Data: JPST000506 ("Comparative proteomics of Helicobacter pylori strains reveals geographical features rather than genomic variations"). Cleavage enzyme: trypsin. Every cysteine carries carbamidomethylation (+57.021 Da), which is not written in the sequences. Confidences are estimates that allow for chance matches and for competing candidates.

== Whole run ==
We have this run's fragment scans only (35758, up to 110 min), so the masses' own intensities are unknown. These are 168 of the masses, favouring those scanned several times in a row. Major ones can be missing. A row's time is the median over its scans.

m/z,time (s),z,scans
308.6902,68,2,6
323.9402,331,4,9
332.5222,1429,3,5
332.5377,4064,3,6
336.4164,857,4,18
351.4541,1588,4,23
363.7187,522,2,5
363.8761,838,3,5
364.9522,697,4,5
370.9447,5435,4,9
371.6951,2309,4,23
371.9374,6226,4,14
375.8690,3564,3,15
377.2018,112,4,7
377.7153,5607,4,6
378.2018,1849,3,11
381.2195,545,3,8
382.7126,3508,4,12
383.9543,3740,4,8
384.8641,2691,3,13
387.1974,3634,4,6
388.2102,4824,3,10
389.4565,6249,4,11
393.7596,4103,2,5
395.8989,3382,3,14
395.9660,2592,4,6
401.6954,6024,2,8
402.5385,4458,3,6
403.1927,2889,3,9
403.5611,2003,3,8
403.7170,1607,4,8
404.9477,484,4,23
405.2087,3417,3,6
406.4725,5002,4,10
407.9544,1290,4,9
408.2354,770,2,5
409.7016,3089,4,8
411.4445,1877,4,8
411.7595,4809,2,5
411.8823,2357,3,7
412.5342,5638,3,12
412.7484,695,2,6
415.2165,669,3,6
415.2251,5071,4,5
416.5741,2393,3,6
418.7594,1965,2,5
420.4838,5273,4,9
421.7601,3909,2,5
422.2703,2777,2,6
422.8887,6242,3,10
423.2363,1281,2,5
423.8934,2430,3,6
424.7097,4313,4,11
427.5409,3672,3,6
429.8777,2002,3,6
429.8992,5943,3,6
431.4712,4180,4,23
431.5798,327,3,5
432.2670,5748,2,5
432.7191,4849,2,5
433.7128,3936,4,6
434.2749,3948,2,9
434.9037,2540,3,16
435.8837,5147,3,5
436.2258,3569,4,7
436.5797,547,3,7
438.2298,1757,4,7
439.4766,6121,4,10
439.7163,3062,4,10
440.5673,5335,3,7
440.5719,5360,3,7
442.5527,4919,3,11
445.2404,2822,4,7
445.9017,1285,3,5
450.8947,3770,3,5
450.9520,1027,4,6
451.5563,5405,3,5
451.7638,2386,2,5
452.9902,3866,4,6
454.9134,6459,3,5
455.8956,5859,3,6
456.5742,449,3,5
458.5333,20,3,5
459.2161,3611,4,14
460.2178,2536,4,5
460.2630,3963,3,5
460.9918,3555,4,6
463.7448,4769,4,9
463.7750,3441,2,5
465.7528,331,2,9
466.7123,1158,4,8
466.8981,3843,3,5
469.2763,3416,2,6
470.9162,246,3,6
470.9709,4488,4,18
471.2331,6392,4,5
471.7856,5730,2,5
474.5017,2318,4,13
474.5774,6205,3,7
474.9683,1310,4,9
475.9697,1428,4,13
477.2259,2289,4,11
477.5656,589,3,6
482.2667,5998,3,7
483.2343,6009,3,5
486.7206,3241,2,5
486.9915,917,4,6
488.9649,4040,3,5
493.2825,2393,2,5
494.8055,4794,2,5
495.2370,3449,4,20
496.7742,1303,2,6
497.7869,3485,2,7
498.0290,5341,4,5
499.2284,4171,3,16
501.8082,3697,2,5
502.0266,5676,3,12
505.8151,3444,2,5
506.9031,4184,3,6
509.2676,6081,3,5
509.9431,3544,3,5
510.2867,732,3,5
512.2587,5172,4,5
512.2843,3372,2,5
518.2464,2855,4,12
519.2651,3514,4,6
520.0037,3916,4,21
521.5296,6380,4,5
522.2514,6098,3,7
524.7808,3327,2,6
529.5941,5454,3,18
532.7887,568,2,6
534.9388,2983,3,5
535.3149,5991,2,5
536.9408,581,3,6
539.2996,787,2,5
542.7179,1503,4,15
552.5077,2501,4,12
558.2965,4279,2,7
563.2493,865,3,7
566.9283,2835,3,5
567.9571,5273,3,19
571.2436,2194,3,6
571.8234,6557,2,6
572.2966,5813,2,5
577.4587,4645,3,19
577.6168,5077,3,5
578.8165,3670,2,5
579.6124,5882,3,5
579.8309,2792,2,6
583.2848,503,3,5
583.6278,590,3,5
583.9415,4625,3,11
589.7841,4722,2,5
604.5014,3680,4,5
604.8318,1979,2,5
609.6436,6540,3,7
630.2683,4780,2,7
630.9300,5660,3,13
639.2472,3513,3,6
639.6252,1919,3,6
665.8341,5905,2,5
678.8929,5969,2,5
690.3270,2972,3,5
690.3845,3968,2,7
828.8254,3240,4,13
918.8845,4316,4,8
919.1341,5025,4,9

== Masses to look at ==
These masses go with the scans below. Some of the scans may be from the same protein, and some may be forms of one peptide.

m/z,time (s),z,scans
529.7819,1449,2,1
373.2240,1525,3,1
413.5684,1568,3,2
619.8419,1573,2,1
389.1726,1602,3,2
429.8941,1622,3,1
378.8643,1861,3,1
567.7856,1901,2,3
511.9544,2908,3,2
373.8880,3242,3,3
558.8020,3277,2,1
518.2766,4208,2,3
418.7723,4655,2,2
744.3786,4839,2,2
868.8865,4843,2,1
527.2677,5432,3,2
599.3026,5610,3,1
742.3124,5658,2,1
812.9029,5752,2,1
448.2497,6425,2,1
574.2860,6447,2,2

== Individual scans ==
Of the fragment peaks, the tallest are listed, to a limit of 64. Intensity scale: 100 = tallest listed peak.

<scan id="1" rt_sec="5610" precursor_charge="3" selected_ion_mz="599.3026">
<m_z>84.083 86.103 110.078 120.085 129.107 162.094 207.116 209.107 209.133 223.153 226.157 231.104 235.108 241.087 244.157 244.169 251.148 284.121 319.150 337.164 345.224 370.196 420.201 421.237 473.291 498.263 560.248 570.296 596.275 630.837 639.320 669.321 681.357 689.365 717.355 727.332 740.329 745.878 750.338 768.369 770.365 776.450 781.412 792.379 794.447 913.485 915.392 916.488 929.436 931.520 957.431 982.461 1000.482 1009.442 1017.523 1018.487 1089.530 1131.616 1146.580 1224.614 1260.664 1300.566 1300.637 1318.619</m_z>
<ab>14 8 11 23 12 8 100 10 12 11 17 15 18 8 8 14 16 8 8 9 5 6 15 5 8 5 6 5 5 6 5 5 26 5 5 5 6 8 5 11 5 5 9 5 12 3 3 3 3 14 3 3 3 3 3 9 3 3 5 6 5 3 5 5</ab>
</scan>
Peptide: SFATEESLHLHAQTPK (0.99)
Protein: a variant or close relative of DNA gyrase subunit B (gyrB, P55992)
Peak assignments: 244.17 = y2; 681.36 = y6; 794.45 = y7; 931.52 = y8; 1131.62 = y10; 1260.66 = y11; 630.84 = y11^2; 745.88 = y13^2; 781.41 = y14^2; 235.11 = b2; 776.45 = y7-18; 913.49 = y8-18; 717.36 = b13-18^2; 768.37 = b14-17^2; 207.12 = a2; 223.15 = internal LH-28; 251.15 = internal LH

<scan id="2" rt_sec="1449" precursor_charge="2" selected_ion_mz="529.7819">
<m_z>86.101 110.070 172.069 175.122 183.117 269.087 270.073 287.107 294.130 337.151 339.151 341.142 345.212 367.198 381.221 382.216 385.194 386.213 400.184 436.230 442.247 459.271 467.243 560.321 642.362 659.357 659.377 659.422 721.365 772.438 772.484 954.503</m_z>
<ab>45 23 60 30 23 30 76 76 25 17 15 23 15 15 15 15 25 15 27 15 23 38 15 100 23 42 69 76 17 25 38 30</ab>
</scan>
Peptide: NGDIVTGQVR (0.99)
Protein: Transcription termination factor Rho (rho, P56466)
Peak assignments: 175.12 = y1; 459.27 = y4; 560.32 = y5; 659.38 = y6; 772.48 = y7; 172.07 = b2; 400.18 = b4; 442.25 = y4-17; 642.36 = y6-17; 269.09 = b3-18; 270.07 = b3-17

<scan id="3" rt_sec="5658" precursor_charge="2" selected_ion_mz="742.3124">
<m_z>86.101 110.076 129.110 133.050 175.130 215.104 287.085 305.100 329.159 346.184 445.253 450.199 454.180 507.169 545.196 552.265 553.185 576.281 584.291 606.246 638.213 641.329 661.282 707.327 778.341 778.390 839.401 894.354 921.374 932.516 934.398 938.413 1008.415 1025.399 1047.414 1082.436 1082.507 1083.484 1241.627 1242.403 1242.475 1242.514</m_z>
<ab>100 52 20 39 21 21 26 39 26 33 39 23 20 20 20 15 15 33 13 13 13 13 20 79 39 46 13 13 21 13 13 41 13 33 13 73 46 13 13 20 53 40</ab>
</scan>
Peptide: AGICGSCAMMVNGR (0.99)
Protein: Fumarate reductase iron-sulfur subunit (frdB, O06914)
Peak assignments: 346.18 = y3; 445.25 = y4; 576.28 = y5; 707.33 = y6; 938.41 = y8; 1082.44 = y10; 1242.48 = y11; 329.16 = y3-17; 921.37 = y8-17; 1008.42 = y9-17

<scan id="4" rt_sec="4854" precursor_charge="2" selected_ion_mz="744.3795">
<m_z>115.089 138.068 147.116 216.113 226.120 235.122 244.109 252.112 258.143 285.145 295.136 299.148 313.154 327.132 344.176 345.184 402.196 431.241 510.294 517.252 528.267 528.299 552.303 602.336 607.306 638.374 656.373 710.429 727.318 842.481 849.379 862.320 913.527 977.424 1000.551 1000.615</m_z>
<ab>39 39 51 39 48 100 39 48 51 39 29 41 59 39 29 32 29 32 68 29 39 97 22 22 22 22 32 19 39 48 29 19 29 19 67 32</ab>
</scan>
Peptide: FDPQSAVSKPHFK (0.90)
Protein: Fumarate reductase iron-sulfur subunit (frdB, O06914)
Peak assignments: 431.24 = y3; 528.30 = y4; 842.48 = y7; 913.53 = y8; 1000.55 = y9

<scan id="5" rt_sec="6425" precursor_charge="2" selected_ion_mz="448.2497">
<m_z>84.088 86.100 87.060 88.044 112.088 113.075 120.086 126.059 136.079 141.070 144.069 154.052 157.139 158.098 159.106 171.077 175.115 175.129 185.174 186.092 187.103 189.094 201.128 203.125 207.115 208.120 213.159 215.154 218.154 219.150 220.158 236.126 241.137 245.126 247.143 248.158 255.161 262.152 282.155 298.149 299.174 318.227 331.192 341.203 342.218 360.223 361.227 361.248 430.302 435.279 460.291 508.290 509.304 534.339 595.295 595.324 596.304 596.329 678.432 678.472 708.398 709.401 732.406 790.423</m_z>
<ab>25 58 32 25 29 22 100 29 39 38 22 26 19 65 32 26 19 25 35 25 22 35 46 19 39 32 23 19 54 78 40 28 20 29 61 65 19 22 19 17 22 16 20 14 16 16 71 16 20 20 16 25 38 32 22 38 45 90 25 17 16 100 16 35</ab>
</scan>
Peptide: VISSFNTK (0.85)
Protein: Uncharacterized protein (F7209_06360, A0ABD6HWA1)
Peak assignments: 248.16 = y2; 596.30 = y5; 213.16 = b2

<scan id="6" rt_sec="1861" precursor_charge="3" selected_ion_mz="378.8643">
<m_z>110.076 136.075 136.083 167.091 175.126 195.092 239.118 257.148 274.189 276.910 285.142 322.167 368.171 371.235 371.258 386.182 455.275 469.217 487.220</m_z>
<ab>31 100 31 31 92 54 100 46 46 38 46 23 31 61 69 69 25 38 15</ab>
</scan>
Peptide: THFTNYPVR (0.85)
Protein: Cell division protein FtsA (ftsA, Q9ZKM3)
Peak assignments: 274.19 = y2; 371.24 = y3; 239.12 = b2; 386.18 = b3; 368.17 = b3-18; 469.22 = b4-18; 136.08 = Y immonium

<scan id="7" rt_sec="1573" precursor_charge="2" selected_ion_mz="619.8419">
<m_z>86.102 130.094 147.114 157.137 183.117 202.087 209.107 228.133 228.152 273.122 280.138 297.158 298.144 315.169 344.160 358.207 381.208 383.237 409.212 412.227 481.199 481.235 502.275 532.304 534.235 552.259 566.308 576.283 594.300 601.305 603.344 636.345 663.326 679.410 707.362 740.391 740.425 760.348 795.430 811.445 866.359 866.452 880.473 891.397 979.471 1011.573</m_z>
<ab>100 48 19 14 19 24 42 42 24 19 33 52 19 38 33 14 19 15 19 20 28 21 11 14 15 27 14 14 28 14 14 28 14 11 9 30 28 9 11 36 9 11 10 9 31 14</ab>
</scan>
Peptide: INSLAHASNAIK (0.99)
Protein: Cell division protein FtsA (ftsA, Q9ZKM3)
Peak assignments: 147.11 = y1; 532.30 = y5; 603.34 = y6; 740.39 = y7; 811.45 = y8; 1011.57 = y10; 228.13 = b2; 315.17 = b3; 636.35 = b6; 297.16 = b3-18; 298.14 = b3-17; 280.14 = internal AHA

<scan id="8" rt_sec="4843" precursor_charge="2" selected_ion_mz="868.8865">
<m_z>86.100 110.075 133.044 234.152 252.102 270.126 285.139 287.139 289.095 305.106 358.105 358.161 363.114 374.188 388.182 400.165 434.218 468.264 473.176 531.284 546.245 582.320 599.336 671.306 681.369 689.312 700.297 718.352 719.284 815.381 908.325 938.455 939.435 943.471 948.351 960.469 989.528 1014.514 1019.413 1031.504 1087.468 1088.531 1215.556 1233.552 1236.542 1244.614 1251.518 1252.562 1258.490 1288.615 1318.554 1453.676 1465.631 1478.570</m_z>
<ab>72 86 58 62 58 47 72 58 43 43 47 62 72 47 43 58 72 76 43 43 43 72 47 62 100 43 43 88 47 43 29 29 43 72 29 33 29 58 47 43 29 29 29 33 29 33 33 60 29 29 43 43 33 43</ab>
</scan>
Peptide: AGICGSCAMMVNGRPR (0.90)
Protein: Fumarate reductase iron-sulfur subunit (frdB, O06914)
Peak assignments: 960.47 = y8; 1031.50 = y9; 908.33 = b9; 468.26 = y4-17; 681.37 = y6-17; 1318.55 = y12-17

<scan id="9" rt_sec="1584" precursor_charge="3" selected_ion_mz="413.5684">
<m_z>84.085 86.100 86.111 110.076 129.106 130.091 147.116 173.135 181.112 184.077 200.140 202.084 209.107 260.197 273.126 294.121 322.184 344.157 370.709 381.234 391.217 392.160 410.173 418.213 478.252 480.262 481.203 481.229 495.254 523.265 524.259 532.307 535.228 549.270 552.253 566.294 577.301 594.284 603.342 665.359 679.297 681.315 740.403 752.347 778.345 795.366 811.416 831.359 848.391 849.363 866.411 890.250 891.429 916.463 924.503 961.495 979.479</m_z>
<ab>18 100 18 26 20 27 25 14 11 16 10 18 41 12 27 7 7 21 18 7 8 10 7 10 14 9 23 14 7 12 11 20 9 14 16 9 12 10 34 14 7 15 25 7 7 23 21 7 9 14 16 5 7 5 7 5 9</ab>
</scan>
The same neutral mass as scan 7, at another charge and at about the same time. Recurring here: that scan's y5, y6 and y7.
Peptide: INSLAHASNAIK (0.90)
Protein: Cell division protein FtsA (ftsA, Q9ZKM3)
Peak assignments: 260.20 = y2; 532.31 = y5; 603.34 = y6; 740.40 = y7; 370.71 = y7^2; 979.48 = b10; 891.43 = b9-17; 961.50 = b10-18; 200.14 = a2

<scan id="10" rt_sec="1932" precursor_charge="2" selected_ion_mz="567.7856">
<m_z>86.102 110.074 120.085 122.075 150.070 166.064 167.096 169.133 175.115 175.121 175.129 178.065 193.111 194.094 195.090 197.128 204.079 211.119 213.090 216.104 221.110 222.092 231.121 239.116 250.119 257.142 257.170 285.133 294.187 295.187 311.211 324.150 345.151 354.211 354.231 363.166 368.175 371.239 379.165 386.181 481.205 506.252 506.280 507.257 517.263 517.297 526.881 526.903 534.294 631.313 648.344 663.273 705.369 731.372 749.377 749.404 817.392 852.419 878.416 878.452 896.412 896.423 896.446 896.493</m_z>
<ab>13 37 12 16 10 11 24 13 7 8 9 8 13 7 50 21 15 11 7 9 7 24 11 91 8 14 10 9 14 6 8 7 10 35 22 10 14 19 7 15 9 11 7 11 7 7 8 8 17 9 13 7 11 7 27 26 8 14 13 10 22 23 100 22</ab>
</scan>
The same neutral mass as scan 6, in a different charge state. The peaks in common include scan 6's b2, b3 and y3.
Peptide: THFTNYPVR (0.99)
Protein: Cell division protein FtsA (ftsA, Q9ZKM3)
Peak assignments: 175.12 = y1; 371.24 = y3; 534.29 = y4; 648.34 = y5; 749.40 = y6; 896.45 = y7; 517.26 = y8^2; 239.12 = b2; 386.18 = b3; 354.21 = y3-17; 631.31 = y5-17; 731.37 = y6-18; 878.45 = y7-18; 368.18 = b3-18; 211.12 = a2; 169.13 = internal PV-28; 197.13 = internal PV; 285.13 = internal HF; 363.17 = internal FTN; 110.07 = H immonium

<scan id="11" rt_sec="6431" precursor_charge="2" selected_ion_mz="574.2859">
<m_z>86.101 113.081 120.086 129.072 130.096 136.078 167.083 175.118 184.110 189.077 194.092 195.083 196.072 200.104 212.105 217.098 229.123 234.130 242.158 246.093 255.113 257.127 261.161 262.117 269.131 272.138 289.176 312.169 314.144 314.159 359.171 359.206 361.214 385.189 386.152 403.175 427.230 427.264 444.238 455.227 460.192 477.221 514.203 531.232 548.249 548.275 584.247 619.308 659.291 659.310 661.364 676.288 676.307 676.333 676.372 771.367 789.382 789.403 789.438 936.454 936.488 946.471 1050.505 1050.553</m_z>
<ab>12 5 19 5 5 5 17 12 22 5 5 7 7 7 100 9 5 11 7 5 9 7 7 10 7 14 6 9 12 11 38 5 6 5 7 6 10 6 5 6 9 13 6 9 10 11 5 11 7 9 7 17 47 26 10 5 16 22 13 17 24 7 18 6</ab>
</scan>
Peptide: PNFIGAAGMNR (0.99)
Protein: Fumarate reductase iron-sulfur subunit (frdB, O06914)
Peak assignments: 175.12 = y1; 477.22 = y4; 619.31 = y6; 676.31 = y7; 789.40 = y8; 936.49 = y9; 1050.51 = y10; 212.11 = b2; 359.17 = b3; 272.14 = y2-17; 403.18 = y3-17; 460.19 = y4-17; 531.23 = y5-17; 659.29 = y7-17; 194.09 = b2-18; 455.23 = b4-17; 184.11 = a2; 200.10 = internal GAA; 246.09 = internal MN; 261.16 = internal FI; 262.12 = internal NF

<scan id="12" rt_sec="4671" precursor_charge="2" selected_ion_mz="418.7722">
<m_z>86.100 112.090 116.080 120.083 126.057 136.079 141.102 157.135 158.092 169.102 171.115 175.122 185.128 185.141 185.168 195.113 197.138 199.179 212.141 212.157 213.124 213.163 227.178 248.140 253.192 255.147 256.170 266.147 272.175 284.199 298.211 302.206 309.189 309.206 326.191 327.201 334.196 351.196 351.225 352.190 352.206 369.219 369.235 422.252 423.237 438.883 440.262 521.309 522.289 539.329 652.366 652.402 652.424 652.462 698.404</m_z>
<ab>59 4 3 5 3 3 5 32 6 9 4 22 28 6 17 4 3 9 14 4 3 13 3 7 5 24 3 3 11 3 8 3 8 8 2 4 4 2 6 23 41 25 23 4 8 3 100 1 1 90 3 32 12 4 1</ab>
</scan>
Peptide: ALIVAPPR (0.99)
Protein: Transcription termination factor Rho (rho, P56466)
Peak assignments: 175.12 = y1; 272.18 = y2; 369.22 = y3; 440.26 = y4; 539.33 = y5; 652.42 = y6; 185.13 = b2; 298.21 = b3; 158.09 = y1-17; 255.15 = y2-17; 422.25 = y4-18; 423.24 = y4-17; 157.14 = a2; 195.11 = internal PP; 199.18 = internal LI-28; 227.18 = internal LI; 284.20 = internal IVA

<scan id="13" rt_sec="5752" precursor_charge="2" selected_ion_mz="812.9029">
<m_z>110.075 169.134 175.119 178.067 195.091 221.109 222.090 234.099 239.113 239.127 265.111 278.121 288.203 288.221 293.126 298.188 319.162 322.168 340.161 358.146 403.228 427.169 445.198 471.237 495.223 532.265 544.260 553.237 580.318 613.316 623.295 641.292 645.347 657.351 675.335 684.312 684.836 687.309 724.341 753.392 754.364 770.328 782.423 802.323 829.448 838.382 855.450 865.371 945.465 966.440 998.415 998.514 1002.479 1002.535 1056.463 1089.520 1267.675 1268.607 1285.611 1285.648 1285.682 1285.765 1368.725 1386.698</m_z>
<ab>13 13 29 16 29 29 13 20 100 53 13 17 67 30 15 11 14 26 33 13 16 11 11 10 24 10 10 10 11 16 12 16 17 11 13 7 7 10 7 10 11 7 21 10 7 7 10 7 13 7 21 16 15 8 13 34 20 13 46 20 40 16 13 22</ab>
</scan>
Peptide: THTPVSGYHIEDLR (0.99)
Protein: Transcription termination factor Rho (rho, P56466)
Peak assignments: 175.12 = y1; 288.20 = y2; 403.23 = y3; 532.27 = y4; 645.35 = y5; 782.42 = y6; 945.47 = y7; 1089.52 = y9; 1285.65 = y11; 1386.70 = y12; 239.11 = b2; 340.16 = b3; 1268.61 = y11-17; 684.84 = y12-18^2; 753.39 = y13-18^2; 471.24 = internal GYHI

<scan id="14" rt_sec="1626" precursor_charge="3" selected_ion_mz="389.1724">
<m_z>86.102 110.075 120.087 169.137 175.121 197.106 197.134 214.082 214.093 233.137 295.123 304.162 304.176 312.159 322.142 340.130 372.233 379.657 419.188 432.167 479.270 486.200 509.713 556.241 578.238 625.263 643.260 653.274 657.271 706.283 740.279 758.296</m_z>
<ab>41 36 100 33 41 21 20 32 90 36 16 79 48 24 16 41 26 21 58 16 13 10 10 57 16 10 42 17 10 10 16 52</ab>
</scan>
Peptide: FM(ox)IDSHDER (0.99)
Protein: Fumarate reductase iron-sulfur subunit (frdB, O06914)
Peak assignments: 175.12 = y1; 304.16 = y2; 419.19 = y3; 556.24 = y4; 322.14 = y5^2; 758.30 = y6; 379.66 = y6^2; 509.71 = y8^2; 625.26 = y5-18

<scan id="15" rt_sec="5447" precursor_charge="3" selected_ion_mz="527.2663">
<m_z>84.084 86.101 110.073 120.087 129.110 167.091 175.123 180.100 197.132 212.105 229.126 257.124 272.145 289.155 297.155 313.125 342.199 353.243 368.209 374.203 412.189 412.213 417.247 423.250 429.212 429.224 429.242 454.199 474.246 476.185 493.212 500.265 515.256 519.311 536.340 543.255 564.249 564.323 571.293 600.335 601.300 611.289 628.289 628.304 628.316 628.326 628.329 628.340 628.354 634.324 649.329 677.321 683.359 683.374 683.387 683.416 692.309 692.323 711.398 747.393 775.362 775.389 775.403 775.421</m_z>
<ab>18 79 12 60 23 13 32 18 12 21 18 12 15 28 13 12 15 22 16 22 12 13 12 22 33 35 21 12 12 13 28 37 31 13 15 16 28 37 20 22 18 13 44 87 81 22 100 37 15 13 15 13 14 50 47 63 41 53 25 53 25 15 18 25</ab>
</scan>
Peptide: LM(ox)RPNFIGAAGM(ox)NR (0.90)
Protein: Fumarate reductase iron-sulfur subunit (frdB, O06914)
Peak assignments: 289.16 = y2; 493.21 = y4; 564.25 = y5; 692.31 = y7; 628.33 = b5; 775.39 = b6; 476.19 = y4-17; 571.29 = y6-64; 564.32 = b5-64; 611.29 = b5-17; 500.27 = b9-17^2; 747.39 = a6

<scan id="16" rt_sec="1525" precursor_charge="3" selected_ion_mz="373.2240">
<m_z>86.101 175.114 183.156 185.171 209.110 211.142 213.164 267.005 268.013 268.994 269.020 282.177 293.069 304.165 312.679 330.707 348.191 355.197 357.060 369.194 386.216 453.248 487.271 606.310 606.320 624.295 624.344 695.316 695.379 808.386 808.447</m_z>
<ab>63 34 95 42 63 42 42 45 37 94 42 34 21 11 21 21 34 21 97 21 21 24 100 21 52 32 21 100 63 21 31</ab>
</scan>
Peptide: VLPLAHTNPR (0.70)
Protein: Flagellar basal body rod protein FlgB (A0A6F8EMX9), if the peptide is right
Peak assignments: 386.22 = y3; 487.27 = y4; 348.19 = y6^2; 808.45 = y7; 453.25 = y8^2; 213.16 = b2; 369.19 = y3-17; 606.31 = y5-18

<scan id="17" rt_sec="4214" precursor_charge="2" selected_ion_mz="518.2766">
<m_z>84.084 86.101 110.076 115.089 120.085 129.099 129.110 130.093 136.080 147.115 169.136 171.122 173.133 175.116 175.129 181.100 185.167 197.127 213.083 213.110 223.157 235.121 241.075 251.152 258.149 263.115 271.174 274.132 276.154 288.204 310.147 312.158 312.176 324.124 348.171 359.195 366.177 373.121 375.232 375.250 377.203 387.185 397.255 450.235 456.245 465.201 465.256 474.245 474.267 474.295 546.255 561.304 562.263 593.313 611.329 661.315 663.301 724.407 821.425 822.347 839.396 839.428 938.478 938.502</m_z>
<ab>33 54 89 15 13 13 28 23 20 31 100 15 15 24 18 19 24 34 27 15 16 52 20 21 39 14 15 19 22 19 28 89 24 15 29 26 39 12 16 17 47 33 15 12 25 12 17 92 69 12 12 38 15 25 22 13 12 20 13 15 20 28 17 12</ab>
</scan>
Peptide: PVDIHPTEK (0.99)
Protein: DNA gyrase subunit B (gyrB, P55992)
Peak assignments: 147.12 = y1; 276.15 = y2; 377.20 = y3; 724.41 = y6; 839.43 = y7; 938.50 = y8; 197.13 = b2; 312.16 = b3; 258.15 = y2-18; 359.20 = y3-18; 456.25 = y4-18; 593.31 = y5-18; 821.43 = y7-18; 169.14 = a2; 366.18 = internal DIH

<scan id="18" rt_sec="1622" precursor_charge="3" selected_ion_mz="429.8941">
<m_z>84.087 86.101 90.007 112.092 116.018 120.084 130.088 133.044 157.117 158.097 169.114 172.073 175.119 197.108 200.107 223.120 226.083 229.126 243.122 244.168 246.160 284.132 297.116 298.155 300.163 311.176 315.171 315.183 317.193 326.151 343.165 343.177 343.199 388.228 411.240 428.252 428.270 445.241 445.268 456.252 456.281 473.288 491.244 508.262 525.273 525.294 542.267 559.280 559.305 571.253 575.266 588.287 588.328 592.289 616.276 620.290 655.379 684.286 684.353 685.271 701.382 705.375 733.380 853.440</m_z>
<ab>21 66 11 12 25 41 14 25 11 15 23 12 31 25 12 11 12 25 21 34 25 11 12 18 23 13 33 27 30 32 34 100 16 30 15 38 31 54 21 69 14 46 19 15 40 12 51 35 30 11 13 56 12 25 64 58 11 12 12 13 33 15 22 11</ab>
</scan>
Peptide: RGEICINGAAAR (0.99)
Protein: Aspartate 1-decarboxylase (panD, A0A7K1NZQ8)
Peak assignments: 175.12 = y1; 246.16 = y2; 317.19 = y3; 388.23 = y4; 559.31 = y6; 343.18 = b3; 456.25 = b4; 616.28 = b5; 229.13 = y2-17; 300.16 = y3-17; 542.27 = y6-17; 326.15 = b3-17; 315.18 = a3; 133.04 = C(cam) immonium

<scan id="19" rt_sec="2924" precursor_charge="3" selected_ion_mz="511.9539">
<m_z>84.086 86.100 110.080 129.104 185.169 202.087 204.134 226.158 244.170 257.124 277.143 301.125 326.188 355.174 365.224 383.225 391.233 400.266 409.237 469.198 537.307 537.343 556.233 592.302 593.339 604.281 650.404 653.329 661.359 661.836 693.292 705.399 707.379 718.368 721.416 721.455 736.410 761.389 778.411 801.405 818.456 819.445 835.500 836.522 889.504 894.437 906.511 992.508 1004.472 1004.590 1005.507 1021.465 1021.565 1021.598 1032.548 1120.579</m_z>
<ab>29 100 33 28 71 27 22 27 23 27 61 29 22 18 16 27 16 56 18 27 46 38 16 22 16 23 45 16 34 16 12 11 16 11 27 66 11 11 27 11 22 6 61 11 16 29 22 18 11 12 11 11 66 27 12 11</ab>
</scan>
Peptide: VLSGGVDANALHRPK (0.99)
Protein: Transcription termination factor Rho (rho, P56466)
Peak assignments: 244.17 = y2; 400.27 = y3; 650.40 = y5; 721.46 = y6; 835.50 = y7; 906.51 = y8; 1021.57 = y9; 661.36 = y13^2; 129.10 = y1-18; 226.16 = y2-18; 818.46 = y7-17; 889.50 = y8-17; 185.17 = a2; 86.10 = L/I immonium

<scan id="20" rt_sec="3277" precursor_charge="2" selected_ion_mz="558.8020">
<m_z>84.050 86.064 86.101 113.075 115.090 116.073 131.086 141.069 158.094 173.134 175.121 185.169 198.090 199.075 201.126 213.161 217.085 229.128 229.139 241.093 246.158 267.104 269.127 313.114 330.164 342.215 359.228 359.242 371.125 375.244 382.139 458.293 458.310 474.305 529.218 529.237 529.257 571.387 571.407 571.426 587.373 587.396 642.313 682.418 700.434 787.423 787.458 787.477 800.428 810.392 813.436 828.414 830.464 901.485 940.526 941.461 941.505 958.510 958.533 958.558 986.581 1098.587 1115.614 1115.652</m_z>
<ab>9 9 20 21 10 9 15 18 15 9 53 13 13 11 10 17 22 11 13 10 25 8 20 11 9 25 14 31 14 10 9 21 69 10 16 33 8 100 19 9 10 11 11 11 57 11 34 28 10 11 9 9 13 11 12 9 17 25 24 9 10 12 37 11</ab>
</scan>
Peptide: GTGNSEIVLAR (0.99)
Protein: Transcription termination factor Rho (rho, P56466)
Peak assignments: 175.12 = y1; 246.16 = y2; 359.24 = y3; 458.31 = y4; 571.39 = y5; 700.43 = y6; 787.46 = y7; 958.53 = y9; 158.09 = y1-17; 229.13 = y2-17; 342.22 = y3-17; 682.42 = y6-18; 940.53 = y9-18; 941.51 = y9-17; 198.09 = b3-18; 313.11 = b4-17; 213.16 = internal IV; 330.16 = internal SEI

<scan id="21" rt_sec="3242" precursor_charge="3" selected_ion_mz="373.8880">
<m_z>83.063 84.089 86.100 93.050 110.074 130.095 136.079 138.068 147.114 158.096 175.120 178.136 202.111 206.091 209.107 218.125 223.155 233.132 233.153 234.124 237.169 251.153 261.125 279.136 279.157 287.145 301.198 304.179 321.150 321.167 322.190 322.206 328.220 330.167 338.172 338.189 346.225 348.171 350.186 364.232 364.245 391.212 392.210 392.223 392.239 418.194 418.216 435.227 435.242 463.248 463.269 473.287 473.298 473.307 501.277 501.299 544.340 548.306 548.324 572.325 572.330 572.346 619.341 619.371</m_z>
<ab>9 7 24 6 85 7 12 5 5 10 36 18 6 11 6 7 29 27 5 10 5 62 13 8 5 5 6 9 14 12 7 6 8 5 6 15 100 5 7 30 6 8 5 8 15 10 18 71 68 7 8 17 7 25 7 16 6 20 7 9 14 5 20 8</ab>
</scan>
Peptide: HILHALPYR (0.99)
Protein: Cell division protein FtsA (ftsA, Q9ZKM3)
Peak assignments: 175.12 = y1; 338.19 = y2; 435.24 = y3; 218.13 = y3^2; 548.32 = y4; 619.37 = y5; 251.15 = b2; 364.23 = b3; 501.30 = b4; 572.33 = b5; 158.10 = y1-17; 321.15 = y2-17; 418.22 = y3-17; 346.23 = b3-18; 223.16 = a2; 544.34 = a5; 322.19 = internal LHA; 86.10 = L/I immonium; 110.07 = H immonium; 136.08 = Y immonium

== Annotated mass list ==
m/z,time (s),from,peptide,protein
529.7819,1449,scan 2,NGDIVTGQVR,rho
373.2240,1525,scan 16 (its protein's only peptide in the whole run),VLPLAHTNPR (uncertain),"Flagellar basal body rod protein FlgB (A0A6F8EMX9), if the peptide is right (rests on one peptide)"
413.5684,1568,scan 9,INSLAHASNAIK,ftsA
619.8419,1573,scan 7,INSLAHASNAIK,ftsA
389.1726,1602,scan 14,FM(ox)IDSHDER,frdB
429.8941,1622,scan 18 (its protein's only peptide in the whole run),RGEICINGAAAR,panD (rests on one peptide)
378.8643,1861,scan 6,THFTNYPVR,ftsA
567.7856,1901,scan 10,THFTNYPVR,ftsA
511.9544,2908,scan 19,VLSGGVDANALHRPK,rho
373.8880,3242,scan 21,HILHALPYR,ftsA
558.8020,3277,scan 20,GTGNSEIVLAR,rho
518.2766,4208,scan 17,PVDIHPTEK,gyrB
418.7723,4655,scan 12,ALIVAPPR,rho
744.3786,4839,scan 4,FDPQSAVSKPHFK,frdB
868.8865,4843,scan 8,AGICGSCAMMVNGRPR,frdB
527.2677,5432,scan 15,LM(ox)RPNFIGAAGM(ox)NR,frdB
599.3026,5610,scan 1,SFATEESLHLHAQTPK,a variant or close relative of gyrB
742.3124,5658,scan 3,AGICGSCAMMVNGR,frdB
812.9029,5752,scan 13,THTPVSGYHIEDLR,rho
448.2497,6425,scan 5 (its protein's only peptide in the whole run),VISSFNTK,Uncharacterized protein (A0ABD6HWA1) (rests on one peptide)
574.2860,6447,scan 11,PNFIGAAGMNR,frdB

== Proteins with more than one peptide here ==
- Scans 1 and 17: 2 peptides of DNA gyrase subunit B (gyrB, P55992) or of its close relatives.
- Scans 2, 12, 13, 19 and 20: 5 peptides of Transcription termination factor Rho (rho, P56466). These scans cover residues 16-29, 115-124, 193-200, 303-317 and 356-366 of its 438 residues.
- Scans 3, 4, 8, 11, 14 and 15: 6 peptides of Fumarate reductase iron-sulfur subunit (frdB, O06914). These scans cover residues 15-27, 62-77, 168-181 and 185-193 of its 245 residues.
- Scans 6, 7, 9, 10 and 21: 3 peptides of Cell division protein FtsA (ftsA, Q9ZKM3). These scans cover residues 52-63, 147-155 and 367-375 of its 493 residues.